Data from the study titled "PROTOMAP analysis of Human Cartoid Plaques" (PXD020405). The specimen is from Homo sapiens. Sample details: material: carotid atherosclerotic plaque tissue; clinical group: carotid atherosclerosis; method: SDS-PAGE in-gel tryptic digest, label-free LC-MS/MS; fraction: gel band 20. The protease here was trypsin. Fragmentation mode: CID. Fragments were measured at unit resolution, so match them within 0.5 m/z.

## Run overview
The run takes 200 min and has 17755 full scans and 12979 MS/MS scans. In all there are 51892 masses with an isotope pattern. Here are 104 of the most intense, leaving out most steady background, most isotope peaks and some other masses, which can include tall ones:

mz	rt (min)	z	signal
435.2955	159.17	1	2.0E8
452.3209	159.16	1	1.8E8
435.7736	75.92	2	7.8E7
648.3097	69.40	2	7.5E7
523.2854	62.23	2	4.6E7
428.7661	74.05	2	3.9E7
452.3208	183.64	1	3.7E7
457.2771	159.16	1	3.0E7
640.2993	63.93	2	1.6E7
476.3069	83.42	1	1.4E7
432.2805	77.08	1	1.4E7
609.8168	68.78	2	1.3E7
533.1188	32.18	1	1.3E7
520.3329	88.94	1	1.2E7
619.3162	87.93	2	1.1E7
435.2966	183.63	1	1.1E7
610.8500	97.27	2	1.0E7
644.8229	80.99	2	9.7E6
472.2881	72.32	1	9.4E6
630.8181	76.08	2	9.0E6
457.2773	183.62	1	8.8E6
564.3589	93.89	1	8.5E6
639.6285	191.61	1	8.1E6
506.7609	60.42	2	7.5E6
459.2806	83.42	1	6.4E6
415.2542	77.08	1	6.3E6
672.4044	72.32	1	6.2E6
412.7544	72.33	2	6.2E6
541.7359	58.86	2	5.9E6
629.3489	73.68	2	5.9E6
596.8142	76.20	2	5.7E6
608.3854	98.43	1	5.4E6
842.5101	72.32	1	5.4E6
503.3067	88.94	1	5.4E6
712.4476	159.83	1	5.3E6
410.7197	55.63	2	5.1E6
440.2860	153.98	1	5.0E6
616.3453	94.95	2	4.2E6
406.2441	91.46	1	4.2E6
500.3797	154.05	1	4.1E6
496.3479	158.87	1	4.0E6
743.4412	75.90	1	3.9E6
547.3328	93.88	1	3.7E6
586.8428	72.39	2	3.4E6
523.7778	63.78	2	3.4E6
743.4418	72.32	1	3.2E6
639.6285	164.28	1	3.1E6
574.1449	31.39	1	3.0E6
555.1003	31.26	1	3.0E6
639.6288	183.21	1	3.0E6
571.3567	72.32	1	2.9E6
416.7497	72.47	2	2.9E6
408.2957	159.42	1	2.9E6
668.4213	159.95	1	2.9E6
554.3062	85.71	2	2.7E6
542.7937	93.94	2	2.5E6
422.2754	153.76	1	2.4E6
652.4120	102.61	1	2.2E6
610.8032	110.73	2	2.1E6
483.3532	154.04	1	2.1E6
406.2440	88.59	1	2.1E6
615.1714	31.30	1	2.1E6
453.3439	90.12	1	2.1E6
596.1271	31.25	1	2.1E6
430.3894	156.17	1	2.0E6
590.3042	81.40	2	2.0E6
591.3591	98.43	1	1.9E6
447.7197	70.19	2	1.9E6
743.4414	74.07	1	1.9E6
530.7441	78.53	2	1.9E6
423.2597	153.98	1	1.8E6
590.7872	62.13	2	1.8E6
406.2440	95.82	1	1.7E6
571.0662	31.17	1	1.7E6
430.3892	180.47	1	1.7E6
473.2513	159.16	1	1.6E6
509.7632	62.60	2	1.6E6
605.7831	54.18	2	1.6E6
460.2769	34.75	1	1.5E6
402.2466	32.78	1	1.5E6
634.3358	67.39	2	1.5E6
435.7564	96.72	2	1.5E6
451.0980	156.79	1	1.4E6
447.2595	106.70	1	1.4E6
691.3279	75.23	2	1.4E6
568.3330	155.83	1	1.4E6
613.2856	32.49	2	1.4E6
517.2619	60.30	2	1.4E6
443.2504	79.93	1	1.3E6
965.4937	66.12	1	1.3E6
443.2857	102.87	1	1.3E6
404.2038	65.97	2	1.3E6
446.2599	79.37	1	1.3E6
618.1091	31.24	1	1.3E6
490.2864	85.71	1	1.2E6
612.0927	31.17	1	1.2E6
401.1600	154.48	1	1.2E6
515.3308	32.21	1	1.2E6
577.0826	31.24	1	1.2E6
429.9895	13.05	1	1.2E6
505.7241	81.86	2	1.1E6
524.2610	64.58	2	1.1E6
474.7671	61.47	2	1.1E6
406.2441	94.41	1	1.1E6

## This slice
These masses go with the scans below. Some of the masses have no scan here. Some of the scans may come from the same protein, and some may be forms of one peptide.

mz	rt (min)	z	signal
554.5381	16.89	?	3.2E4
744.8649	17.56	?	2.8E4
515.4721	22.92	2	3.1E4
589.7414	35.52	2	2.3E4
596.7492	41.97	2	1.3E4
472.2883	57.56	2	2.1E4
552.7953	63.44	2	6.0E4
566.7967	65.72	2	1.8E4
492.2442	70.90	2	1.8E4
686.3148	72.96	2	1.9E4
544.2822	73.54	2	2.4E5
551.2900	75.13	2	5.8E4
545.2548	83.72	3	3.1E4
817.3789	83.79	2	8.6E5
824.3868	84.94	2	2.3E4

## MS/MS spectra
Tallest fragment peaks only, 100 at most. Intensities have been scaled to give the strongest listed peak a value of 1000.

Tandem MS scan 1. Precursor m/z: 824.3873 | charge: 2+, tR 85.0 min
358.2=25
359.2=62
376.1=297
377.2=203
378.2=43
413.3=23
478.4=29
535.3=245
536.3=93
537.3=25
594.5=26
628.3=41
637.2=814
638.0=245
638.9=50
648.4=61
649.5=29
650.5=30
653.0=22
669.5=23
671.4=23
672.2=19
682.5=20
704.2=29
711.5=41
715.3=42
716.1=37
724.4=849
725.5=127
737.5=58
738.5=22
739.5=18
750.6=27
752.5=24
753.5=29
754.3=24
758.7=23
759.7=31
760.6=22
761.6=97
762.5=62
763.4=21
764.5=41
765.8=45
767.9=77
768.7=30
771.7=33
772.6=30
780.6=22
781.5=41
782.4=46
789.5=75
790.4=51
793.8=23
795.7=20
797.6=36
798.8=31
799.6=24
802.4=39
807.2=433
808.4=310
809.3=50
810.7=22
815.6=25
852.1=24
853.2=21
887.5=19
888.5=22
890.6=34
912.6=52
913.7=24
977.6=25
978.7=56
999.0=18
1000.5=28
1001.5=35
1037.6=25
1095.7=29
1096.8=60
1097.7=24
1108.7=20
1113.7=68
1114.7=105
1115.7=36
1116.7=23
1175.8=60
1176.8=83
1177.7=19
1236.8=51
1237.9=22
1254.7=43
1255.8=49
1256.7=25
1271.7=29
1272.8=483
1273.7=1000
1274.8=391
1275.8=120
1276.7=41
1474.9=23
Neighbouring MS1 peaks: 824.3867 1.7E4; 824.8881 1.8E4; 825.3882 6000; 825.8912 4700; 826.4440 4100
Peptide call: NSC[+71.0371]PPTSELLGTSDR
Certainty: 70%
Other candidates: none of these - 30%
Peak annotations: 358.2 (b3-H2O+), 376.1 (b3+), 478.4 (y4+), 535.3 (y5+), 536.3 (y5+ M+1), 637.2 (y12++), 648.4 (y6+), 649.5 (y6+ M+1), 671.4 (b6+), 761.6 (y7+), 762.5 (y7+ M+1), 887.5 (b8+), 890.6 (y8+), 977.6 (y9+), 1000.5 (b9+), 1095.7 (b10-H2O+), 1113.7 (b10+), 1175.8 (y11+), 1255.8 (y12-NH3+), 1256.7 (y12-NH3+ M+1), 1271.7 (b12+), 1272.8 (y12+)

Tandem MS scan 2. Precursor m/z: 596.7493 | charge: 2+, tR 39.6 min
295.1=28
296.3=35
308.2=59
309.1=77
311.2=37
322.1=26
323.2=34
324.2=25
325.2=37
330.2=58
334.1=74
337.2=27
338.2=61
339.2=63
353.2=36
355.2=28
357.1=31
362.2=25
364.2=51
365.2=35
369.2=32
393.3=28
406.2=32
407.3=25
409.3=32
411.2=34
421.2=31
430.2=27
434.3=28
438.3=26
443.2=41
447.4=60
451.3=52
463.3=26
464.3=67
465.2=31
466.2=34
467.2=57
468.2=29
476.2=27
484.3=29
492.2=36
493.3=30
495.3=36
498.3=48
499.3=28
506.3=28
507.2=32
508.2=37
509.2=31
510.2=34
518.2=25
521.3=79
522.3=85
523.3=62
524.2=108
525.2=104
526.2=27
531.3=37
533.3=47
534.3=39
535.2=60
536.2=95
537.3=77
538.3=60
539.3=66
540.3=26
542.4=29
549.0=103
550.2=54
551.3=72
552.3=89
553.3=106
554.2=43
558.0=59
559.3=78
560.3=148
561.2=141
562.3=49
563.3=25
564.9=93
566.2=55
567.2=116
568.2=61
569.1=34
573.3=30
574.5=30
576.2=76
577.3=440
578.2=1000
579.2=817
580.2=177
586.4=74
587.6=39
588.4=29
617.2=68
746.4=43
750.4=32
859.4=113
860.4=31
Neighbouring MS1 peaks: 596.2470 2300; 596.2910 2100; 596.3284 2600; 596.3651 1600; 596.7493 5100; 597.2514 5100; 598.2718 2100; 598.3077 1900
Peptide call: not identified

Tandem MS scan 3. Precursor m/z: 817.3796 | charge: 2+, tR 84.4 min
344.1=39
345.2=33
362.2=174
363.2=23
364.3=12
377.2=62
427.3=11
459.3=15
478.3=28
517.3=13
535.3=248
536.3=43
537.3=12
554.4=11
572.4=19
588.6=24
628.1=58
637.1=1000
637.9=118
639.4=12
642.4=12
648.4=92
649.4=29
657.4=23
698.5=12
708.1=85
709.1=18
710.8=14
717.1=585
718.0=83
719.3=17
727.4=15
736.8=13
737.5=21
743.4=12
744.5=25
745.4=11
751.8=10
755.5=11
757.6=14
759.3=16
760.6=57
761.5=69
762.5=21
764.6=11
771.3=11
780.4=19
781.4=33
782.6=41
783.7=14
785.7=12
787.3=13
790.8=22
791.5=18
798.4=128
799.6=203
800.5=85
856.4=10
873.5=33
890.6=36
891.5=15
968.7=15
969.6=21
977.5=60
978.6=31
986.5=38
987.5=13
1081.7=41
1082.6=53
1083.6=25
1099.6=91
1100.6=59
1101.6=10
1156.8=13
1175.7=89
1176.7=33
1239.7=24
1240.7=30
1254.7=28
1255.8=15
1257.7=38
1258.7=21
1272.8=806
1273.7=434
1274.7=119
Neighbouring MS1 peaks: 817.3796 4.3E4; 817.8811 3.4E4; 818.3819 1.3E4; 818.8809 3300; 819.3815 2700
Peptide call: NSC[+57.0215]PPTSELLGTSDR
Certainty: 99%
Peak annotations: 344.1 (b3-H2O+), 362.2 (b3+), 363.2 (b3+ M+1), 377.2 (y3+), 478.3 (y4+), 535.3 (y5+), 536.3 (y5+ M+1), 637.1 (y12++), 648.4 (y6+), 649.4 (y6+ M+1), 657.4 (b6+), 708.1 (y13-H2O++), 717.1 (y13++), 760.6 (y14++), 761.5 (y7+), 762.5 (y7+ M+1), 890.6 (y8+), 891.5 (y8+ M+1), 969.6 (b9-NH3+), 977.5 (y9+), 978.6 (y9+ M+1), 986.5 (b9+), 987.5 (b9+ M+1), 1081.7 (b10-H2O+), 1082.6 (b10-NH3+), 1083.6 (b10-NH3+ M+1), 1099.6 (b10+), 1100.6 (b10+ M+1), 1175.7 (y11+), 1176.7 (y11+ M+1), 1239.7 (b12-H2O+), 1240.7 (b12-NH3+), 1254.7 (y12-H2O+), 1257.7 (b12+), 1258.7 (b12+ M+1), 1272.8 (y12+), 1273.7 (y12+ M+1)

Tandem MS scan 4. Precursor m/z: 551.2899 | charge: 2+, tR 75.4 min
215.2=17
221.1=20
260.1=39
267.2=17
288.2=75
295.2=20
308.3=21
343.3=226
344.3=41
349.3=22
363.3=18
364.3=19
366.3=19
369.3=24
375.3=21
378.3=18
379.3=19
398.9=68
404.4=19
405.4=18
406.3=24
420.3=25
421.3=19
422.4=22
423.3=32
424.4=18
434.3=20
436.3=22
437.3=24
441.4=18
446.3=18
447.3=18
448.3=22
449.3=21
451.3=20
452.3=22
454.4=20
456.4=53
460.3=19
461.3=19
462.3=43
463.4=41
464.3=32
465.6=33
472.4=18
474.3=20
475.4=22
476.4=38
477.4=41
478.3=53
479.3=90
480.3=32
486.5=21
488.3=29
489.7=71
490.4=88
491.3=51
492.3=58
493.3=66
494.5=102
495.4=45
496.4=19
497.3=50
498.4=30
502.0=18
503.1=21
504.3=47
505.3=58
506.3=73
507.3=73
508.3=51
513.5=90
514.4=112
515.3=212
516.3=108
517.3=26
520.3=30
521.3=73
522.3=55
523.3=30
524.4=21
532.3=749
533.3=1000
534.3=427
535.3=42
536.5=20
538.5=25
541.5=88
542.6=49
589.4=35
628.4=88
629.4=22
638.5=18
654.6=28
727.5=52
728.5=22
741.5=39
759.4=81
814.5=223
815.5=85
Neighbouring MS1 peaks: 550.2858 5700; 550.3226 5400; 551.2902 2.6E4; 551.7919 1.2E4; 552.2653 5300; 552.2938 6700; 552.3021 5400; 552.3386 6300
Peptide call: IC[+71.0371]SVDGIPAR
Certainty: 90%
Peak annotations: 288.2 (b2+), 343.3 (y3+), 375.3 (b3+), 474.3 (b4+), 513.5 (y5+), 589.4 (b5+), 628.4 (y6+), 629.4 (y6+ M+1), 727.5 (y7+), 728.5 (y7+ M+1), 741.5 (b7-H2O+), 759.4 (b7+), 814.5 (y8+), 815.5 (y8+ M+1)

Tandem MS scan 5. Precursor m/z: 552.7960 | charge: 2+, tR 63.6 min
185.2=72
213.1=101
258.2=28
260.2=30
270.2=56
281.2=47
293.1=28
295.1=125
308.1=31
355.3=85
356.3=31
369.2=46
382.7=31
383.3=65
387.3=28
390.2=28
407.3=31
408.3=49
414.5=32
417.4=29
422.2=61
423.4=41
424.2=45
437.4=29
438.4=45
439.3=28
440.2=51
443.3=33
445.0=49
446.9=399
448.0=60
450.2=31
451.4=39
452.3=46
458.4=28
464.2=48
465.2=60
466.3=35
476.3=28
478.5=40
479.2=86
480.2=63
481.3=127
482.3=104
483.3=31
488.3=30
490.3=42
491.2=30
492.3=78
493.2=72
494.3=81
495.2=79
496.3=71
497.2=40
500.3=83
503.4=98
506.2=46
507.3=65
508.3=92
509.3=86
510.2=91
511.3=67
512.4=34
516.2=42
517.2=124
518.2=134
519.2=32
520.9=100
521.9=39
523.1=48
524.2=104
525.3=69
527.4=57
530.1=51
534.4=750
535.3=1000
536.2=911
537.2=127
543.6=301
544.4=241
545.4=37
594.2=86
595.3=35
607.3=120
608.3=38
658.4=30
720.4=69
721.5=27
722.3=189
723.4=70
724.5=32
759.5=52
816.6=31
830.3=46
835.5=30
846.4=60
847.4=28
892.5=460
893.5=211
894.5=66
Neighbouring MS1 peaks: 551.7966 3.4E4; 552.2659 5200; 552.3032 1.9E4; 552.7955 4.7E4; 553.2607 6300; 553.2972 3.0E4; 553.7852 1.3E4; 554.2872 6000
Peptide call: VIGLQM[+15.9949]GTNR
Certainty: 99%
Peak annotations: 185.2 (a2+), 213.1 (b2+), 270.2 (b3+), 355.3 (a4+), 383.3 (b4+), 390.2 (y3+), 446.9 (y8++), 494.3 (b5-NH3+), 503.4 (y9++), 543.6 (prec-H2O++), 594.2 (y5+), 595.3 (y5+ M+1), 658.4 (b6+), 722.3 (y6+), 723.4 (y6+ M+1), 892.5 (y8+), 893.5 (y8+ M+1)

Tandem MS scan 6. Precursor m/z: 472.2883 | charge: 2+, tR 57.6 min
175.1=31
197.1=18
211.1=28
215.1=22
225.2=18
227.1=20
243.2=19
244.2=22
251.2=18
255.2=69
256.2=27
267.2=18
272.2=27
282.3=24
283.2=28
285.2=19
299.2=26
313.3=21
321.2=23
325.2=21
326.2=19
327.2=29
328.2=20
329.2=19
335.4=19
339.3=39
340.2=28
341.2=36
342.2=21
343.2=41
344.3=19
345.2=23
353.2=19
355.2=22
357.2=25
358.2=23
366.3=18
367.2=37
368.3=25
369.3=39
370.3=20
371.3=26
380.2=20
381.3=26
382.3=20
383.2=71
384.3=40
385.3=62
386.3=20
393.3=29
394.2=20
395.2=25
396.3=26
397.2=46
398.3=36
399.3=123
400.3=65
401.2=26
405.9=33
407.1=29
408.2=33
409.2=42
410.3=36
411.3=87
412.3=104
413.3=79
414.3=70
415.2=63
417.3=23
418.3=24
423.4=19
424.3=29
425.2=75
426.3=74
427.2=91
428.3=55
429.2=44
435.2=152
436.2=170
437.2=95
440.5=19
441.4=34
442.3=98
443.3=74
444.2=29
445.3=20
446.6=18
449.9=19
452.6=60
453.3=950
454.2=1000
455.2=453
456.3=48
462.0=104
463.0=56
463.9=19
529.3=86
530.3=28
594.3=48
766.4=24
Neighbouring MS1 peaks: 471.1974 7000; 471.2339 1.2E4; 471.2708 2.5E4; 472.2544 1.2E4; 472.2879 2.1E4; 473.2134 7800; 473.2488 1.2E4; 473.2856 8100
Peptide call: AARISLGPR isolated at M+3
Certainty: 90%
Peak annotations: 175.1 (y1+), 272.2 (y2+), 282.3 (b3-NH3+), 299.2 (b3+), 395.2 (b4-NH3+), 412.3 (b4+), 435.2 (y8++), 442.3 (y4+), 462.0 (prec-H2O++), 529.3 (y5+), 530.3 (y5+ M+1), 594.3 (b6-H2O+), 766.4 (b8+)

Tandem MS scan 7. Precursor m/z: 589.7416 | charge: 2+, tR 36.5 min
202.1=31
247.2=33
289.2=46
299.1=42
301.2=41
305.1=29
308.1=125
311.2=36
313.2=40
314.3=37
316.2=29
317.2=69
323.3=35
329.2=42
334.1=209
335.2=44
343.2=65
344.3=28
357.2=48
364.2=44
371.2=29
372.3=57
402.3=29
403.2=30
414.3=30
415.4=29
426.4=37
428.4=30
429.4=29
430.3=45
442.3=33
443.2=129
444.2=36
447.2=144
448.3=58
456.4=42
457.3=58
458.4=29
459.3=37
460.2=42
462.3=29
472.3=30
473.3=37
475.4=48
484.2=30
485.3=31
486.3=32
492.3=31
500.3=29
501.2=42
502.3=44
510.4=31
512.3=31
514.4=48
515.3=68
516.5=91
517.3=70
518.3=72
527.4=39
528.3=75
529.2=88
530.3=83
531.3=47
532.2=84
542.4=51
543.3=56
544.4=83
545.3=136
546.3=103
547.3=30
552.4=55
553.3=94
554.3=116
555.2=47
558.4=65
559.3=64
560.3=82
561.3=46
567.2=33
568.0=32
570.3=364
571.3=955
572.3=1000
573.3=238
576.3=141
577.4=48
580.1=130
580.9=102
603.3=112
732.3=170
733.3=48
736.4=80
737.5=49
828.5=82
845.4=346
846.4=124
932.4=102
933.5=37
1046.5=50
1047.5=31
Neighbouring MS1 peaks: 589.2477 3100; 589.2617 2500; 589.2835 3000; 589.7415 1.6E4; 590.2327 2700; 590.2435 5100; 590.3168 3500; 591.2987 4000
Peptide call: NQEAC[+57.0215]ELSNN
Certainty: 99%
Peak annotations: 247.2 (y2+), 316.2 (y3-H2O+), 317.2 (y3-NH3+), 334.1 (y3+), 372.3 (b3+), 430.3 (y4-NH3+), 443.2 (b4+), 444.2 (b4+ M+1), 447.2 (y4+), 448.3 (y4+ M+1), 558.4 (y5-H2O+), 576.3 (y5+), 577.4 (y5+ M+1), 603.3 (b5+), 732.3 (b6+), 733.3 (b6+ M+1), 736.4 (y6+), 737.5 (y6+ M+1), 845.4 (b7+), 846.4 (b7+ M+1), 932.4 (b8+), 933.5 (b8+ M+1)

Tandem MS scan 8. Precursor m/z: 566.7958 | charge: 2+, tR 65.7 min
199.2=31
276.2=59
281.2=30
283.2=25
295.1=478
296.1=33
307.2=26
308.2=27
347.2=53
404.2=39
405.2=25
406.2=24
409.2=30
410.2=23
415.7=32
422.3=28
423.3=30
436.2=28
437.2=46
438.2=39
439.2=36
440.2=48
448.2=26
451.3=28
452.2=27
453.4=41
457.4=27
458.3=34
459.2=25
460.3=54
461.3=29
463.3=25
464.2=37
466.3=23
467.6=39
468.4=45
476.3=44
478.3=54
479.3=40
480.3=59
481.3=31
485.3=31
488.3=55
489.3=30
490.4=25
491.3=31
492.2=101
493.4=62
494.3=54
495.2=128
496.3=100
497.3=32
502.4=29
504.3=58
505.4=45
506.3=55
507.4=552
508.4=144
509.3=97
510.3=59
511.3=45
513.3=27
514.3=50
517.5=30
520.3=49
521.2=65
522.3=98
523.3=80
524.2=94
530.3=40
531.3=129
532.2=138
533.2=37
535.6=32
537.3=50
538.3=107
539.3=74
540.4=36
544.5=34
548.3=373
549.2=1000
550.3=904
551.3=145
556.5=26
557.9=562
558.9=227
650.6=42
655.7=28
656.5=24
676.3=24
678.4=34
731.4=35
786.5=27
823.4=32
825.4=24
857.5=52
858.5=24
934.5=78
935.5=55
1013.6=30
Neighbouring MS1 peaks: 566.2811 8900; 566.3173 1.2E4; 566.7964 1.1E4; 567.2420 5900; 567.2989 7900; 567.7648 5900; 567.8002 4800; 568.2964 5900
Peptide call: VVEESELART
Certainty: 98%
Peak annotations: 199.2 (b2+), 276.2 (y2+), 295.1 (y5++), 347.2 (y3+), 460.3 (y4+), 507.4 (b9++), 557.9 (prec-H2O++), 676.3 (y6+), 786.5 (b7+), 857.5 (b8+), 858.5 (b8+ M+1), 934.5 (y8+), 935.5 (y8+ M+1), 1013.6 (b9+)

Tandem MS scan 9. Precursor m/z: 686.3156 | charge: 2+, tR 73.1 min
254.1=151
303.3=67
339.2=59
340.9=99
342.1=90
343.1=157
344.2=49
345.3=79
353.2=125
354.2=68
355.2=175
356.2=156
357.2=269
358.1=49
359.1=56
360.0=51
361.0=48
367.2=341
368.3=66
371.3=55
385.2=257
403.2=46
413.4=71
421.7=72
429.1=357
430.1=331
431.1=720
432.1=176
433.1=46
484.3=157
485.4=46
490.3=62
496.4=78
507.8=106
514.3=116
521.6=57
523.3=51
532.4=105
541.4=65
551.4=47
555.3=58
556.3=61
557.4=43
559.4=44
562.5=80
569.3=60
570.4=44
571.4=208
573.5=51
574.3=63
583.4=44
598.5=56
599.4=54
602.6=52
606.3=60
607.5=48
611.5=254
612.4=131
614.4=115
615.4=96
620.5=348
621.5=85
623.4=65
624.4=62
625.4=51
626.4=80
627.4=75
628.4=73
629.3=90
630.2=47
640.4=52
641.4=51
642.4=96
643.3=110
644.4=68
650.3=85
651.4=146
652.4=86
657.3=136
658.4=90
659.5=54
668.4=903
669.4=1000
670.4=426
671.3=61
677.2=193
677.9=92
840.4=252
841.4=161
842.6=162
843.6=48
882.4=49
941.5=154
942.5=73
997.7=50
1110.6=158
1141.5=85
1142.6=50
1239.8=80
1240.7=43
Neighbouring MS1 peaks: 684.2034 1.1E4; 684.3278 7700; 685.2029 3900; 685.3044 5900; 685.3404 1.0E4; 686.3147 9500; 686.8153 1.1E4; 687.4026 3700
Peptide call: TESLTPHC[+57.0215]ALEN
Certainty: 99%
Peak annotations: 357.2 (y3-H2O+), 403.2 (a4+), 413.4 (b4-H2O+), 431.1 (b4+), 432.1 (b4+ M+1), 514.3 (b5-H2O+), 532.4 (b5+), 571.4 (y10++), 606.3 (y5+), 620.5 (b11++), 629.3 (b6+), 630.2 (b6+ M+1), 677.2 (prec-H2O++), 840.4 (y7+), 841.4 (y7+ M+1), 941.5 (y8+), 942.5 (y8+ M+1), 997.7 (b9+), 1110.6 (b10+), 1141.5 (y10+), 1142.6 (y10+ M+1), 1239.8 (b11+), 1240.7 (b11+ M+1)

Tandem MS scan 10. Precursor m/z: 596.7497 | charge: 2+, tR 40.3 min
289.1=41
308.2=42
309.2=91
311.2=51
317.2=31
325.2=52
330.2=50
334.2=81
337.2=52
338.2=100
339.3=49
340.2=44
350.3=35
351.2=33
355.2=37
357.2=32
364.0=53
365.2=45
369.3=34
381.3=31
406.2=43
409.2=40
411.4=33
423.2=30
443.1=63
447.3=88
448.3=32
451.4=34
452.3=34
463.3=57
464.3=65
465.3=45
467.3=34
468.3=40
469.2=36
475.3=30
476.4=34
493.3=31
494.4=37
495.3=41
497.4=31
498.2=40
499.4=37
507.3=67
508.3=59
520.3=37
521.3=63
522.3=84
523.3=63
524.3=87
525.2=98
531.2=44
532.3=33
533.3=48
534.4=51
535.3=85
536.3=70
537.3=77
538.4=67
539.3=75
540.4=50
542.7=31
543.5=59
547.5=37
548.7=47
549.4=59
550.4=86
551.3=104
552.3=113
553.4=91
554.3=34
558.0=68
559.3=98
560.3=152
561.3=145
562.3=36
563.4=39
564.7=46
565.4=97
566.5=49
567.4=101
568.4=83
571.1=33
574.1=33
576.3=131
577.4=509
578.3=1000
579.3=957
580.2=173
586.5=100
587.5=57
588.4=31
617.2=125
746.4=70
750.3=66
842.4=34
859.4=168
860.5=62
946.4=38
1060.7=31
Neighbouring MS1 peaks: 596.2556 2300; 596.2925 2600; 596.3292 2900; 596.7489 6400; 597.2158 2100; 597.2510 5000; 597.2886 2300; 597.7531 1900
Peptide call: NQEAC[+71.0371]ELSNN
Certainty: 40%
Other candidates: none of these - 60%
Peak annotations: 334.2 (y3+), 355.2 (b3-NH3+), 447.3 (y4+), 448.3 (y4+ M+1), 559.3 (y5-NH3+), 576.3 (y5+), 617.2 (b5+), 746.4 (b6+), 750.3 (y6+), 842.4 (b7-NH3+), 859.4 (b7+), 860.5 (b7+ M+1), 946.4 (b8+)

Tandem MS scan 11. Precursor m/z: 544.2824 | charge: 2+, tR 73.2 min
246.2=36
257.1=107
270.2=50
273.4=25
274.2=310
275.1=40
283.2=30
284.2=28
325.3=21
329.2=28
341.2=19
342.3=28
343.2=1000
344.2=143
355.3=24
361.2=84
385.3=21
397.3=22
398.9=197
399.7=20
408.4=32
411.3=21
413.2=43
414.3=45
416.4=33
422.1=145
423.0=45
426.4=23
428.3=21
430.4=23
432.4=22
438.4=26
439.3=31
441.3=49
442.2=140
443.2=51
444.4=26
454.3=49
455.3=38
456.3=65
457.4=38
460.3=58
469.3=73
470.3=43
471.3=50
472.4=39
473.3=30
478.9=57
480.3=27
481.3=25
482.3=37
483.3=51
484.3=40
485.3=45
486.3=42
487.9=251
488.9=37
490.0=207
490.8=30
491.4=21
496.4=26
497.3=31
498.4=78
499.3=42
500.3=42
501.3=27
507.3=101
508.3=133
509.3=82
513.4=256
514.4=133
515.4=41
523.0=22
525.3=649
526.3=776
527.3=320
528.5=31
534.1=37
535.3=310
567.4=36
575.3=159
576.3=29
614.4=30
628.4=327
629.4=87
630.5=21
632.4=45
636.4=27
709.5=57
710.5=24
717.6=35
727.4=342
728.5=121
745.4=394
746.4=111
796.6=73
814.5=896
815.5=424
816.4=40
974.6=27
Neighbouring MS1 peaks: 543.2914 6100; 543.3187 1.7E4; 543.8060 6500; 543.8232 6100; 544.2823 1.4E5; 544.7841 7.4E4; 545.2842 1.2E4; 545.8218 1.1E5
Against scan 4, the neutral mass is about 14.01 Da lighter. The peaks in common include that scan's y3+, y5+, y6+, y7+ and y8+. Shifted by that mass: that scan's b2+ to 274.2, b3+ to 361.2, b4+ to 460.3, b5+ to 575.3, b7+ to 745.4.
Peptide call: IC[+57.0215]SVDGIPAR
Certainty: 99%
Peak annotations: 257.1 (y5++ or b2-NH3+), 274.2 (b2+), 343.2 (y3+), 361.2 (b3+), 398.9 (y8-H2O++), 439.3 (y4-NH3+), 442.2 (b4-H2O+), 443.2 (b4-H2O+ M+1), 456.3 (y4+), 460.3 (b4+), 487.9 (y9++), 513.4 (y5+), 535.3 (prec-H2O++), 575.3 (b5+), 576.3 (b5+ M+1), 628.4 (y6+), 629.4 (y6+ M+1), 632.4 (b6+), 709.5 (y7-H2O+), 727.4 (y7+), 728.5 (y7+ M+1), 745.4 (b7+), 746.4 (b7+ M+1), 814.5 (y8+), 815.5 (y8+ M+1)

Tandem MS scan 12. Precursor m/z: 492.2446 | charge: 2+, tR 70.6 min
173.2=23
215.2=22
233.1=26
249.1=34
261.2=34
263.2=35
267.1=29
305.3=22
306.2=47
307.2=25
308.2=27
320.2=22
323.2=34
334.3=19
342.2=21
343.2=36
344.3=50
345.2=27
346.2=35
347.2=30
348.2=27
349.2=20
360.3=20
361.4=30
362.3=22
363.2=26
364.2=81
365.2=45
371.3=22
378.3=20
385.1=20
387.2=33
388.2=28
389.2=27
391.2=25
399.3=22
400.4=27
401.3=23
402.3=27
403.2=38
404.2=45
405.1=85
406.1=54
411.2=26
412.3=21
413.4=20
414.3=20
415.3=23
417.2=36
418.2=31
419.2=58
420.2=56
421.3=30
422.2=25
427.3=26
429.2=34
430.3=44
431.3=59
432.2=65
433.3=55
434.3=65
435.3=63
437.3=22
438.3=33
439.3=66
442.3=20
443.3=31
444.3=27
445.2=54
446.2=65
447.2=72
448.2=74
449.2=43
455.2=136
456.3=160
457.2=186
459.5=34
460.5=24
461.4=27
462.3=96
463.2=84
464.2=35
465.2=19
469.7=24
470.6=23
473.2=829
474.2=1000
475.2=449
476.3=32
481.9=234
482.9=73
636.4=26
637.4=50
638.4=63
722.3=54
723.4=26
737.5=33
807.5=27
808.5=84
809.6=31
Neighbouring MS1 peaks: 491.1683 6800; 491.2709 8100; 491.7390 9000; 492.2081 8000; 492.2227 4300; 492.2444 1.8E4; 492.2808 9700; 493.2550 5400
Peptide call: EKM[+15.9949]NRMR isolated at M+3
Certainty: 35%
Other candidates: none of these - 65%
Peak annotations: 306.2 (y2+), 387.2 (b3-H2O+), 405.1 (b3+), 462.3 (y3+), 481.9 (prec-H2O++)

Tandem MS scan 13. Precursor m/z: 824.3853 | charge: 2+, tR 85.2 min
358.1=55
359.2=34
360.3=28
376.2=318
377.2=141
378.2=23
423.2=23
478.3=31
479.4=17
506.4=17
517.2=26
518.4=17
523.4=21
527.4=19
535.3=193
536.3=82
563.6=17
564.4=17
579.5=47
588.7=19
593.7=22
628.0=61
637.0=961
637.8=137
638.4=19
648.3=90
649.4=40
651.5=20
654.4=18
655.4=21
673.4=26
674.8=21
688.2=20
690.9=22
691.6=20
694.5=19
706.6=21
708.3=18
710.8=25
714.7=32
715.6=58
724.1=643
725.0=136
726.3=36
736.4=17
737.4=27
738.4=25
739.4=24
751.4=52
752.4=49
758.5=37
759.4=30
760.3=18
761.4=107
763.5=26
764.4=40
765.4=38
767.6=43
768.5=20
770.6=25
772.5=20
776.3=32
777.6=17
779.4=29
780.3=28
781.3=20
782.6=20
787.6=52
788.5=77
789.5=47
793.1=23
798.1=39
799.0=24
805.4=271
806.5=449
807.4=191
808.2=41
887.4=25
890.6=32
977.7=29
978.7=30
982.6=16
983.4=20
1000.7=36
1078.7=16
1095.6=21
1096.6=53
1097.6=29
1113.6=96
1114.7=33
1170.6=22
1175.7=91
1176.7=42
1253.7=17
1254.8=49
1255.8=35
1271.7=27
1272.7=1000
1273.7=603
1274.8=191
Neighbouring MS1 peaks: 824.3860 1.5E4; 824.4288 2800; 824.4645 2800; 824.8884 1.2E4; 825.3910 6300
Compared with scan 3, this peptide measures about 14.01 Da heavier. The peaks in common include that scan's y3+, y4+, y5+, y6+, y7+, y11+, y12+ and y12++. Shifted by that mass, divided by the ion's charge: that scan's b3+ to 376.2, b10+ to 1113.6, b12+ to 1271.7, y13++ to 724.1.
Peptide call: NSC[+71.0371]PPTSELLGTSDR
Certainty: 75%
Other candidates: none of these - 25%
Peak annotations: 358.1 (b3-H2O+), 376.2 (b3+), 377.2 (y3+), 378.2 (y3+ M+1), 478.3 (y4+), 517.2 (y5-H2O+), 535.3 (y5+), 536.3 (y5+ M+1), 637.0 (y12++), 648.3 (y6+), 649.4 (y6+ M+1), 724.1 (y13++), 761.4 (y7+), 887.4 (b8+), 1095.6 (b10-H2O+), 1113.6 (b10+), 1114.7 (b10+ M+1), 1170.6 (b11+), 1175.7 (y11+), 1176.7 (y11+ M+1), 1271.7 (b12+), 1272.7 (y12+), 1273.7 (y12+ M+1)

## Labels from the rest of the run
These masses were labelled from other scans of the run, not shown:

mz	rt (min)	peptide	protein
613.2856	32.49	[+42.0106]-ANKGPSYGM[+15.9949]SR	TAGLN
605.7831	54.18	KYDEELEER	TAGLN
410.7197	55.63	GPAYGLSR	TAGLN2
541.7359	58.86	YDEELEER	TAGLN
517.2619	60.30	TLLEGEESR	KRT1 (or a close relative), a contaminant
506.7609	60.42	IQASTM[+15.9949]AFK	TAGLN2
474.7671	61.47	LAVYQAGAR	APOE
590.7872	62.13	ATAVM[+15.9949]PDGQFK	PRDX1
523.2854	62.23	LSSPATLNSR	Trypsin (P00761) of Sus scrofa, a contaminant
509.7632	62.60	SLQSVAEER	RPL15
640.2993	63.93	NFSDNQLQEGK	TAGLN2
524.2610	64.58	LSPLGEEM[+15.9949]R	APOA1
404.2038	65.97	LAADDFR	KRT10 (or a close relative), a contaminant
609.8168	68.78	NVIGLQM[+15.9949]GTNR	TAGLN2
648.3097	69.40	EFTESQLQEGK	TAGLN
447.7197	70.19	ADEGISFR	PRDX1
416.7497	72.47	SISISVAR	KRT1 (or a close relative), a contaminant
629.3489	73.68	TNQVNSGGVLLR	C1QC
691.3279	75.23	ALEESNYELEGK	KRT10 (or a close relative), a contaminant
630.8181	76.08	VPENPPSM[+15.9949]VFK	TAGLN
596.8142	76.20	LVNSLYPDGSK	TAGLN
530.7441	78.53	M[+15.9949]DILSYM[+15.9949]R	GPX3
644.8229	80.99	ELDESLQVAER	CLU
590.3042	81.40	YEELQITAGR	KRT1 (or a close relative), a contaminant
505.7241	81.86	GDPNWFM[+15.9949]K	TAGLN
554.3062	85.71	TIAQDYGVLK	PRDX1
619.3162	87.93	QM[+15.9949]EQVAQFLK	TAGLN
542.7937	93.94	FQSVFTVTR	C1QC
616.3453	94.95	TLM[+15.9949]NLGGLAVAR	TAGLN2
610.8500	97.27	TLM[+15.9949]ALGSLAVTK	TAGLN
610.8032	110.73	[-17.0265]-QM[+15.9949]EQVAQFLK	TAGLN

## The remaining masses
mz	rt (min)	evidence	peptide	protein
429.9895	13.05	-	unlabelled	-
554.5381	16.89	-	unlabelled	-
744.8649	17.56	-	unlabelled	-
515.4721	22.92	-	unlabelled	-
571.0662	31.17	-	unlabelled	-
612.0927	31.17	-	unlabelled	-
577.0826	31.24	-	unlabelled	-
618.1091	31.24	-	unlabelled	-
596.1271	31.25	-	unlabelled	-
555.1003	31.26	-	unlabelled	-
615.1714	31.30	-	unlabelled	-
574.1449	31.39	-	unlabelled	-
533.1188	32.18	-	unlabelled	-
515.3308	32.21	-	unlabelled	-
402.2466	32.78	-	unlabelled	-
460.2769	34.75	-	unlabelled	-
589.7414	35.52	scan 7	NQEAC[+57.0215]ELSNN	APOM
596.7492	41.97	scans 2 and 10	NQEAC[+71.0371]ELSNN (only a guess)	APOM, if the peptide is right
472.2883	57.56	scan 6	AARISLGPR isolated at M+3	C5
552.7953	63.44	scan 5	VIGLQM[+15.9949]GTNR	TAGLN2
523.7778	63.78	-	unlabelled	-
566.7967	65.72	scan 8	VVEESELART	C9
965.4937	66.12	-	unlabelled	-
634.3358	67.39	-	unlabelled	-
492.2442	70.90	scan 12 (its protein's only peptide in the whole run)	EKM[+15.9949]NRMR isolated at M+3 (only a guess)	DLST, if the peptide is right (rests on one peptide)
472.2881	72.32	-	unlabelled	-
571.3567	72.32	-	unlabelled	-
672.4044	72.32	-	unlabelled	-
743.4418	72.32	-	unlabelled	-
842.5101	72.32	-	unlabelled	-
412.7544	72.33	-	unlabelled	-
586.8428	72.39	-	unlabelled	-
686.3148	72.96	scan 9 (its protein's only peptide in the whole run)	TESLTPHC[+57.0215]ALEN	SBSPON (rests on one peptide)
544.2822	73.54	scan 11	IC[+57.0215]SVDGIPAR	RRAS
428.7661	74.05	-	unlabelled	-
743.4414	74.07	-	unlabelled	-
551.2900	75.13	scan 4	IC[+71.0371]SVDGIPAR	RRAS
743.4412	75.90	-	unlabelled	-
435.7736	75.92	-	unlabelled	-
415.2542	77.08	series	likely an ethoxylated polymer, one of a series with steps of C2H4O	-
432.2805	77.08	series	likely an ethoxylated polymer, one of a series with steps of C2H4O	-
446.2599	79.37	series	likely an ethoxylated polymer, one of a series with steps of C2H4O	-
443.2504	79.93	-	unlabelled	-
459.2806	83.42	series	likely an ethoxylated polymer, one of a series with steps of C2H4O	-
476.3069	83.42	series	likely an ethoxylated polymer, one of a series with steps of C2H4O	-
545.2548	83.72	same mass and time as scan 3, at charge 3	NSC[+57.0215]PPTSELLGTSDR	GPX3
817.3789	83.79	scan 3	NSC[+57.0215]PPTSELLGTSDR	GPX3
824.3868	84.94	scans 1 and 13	NSC[+71.0371]PPTSELLGTSDR (uncertain)	GPX3, if the peptide is right
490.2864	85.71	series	likely an ethoxylated polymer, one of a series with steps of C2H4O	-
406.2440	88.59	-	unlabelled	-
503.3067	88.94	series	likely an ethoxylated polymer, one of a series with steps of C2H4O	-
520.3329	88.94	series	likely an ethoxylated polymer, one of a series with steps of C2H4O	-
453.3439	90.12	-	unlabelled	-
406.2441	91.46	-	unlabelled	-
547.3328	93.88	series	likely an ethoxylated polymer, one of a series with steps of C2H4O	-
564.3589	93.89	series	likely an ethoxylated polymer, one of a series with steps of C2H4O	-
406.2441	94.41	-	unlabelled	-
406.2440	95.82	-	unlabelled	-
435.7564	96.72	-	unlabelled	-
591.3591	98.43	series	likely an ethoxylated polymer, one of a series with steps of C2H4O	-
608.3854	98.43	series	likely an ethoxylated polymer, one of a series with steps of C2H4O	-
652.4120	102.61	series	likely an ethoxylated polymer, one of a series with steps of C2H4O	-
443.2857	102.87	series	likely an ethoxylated polymer, one of a series with steps of C2H4O	-
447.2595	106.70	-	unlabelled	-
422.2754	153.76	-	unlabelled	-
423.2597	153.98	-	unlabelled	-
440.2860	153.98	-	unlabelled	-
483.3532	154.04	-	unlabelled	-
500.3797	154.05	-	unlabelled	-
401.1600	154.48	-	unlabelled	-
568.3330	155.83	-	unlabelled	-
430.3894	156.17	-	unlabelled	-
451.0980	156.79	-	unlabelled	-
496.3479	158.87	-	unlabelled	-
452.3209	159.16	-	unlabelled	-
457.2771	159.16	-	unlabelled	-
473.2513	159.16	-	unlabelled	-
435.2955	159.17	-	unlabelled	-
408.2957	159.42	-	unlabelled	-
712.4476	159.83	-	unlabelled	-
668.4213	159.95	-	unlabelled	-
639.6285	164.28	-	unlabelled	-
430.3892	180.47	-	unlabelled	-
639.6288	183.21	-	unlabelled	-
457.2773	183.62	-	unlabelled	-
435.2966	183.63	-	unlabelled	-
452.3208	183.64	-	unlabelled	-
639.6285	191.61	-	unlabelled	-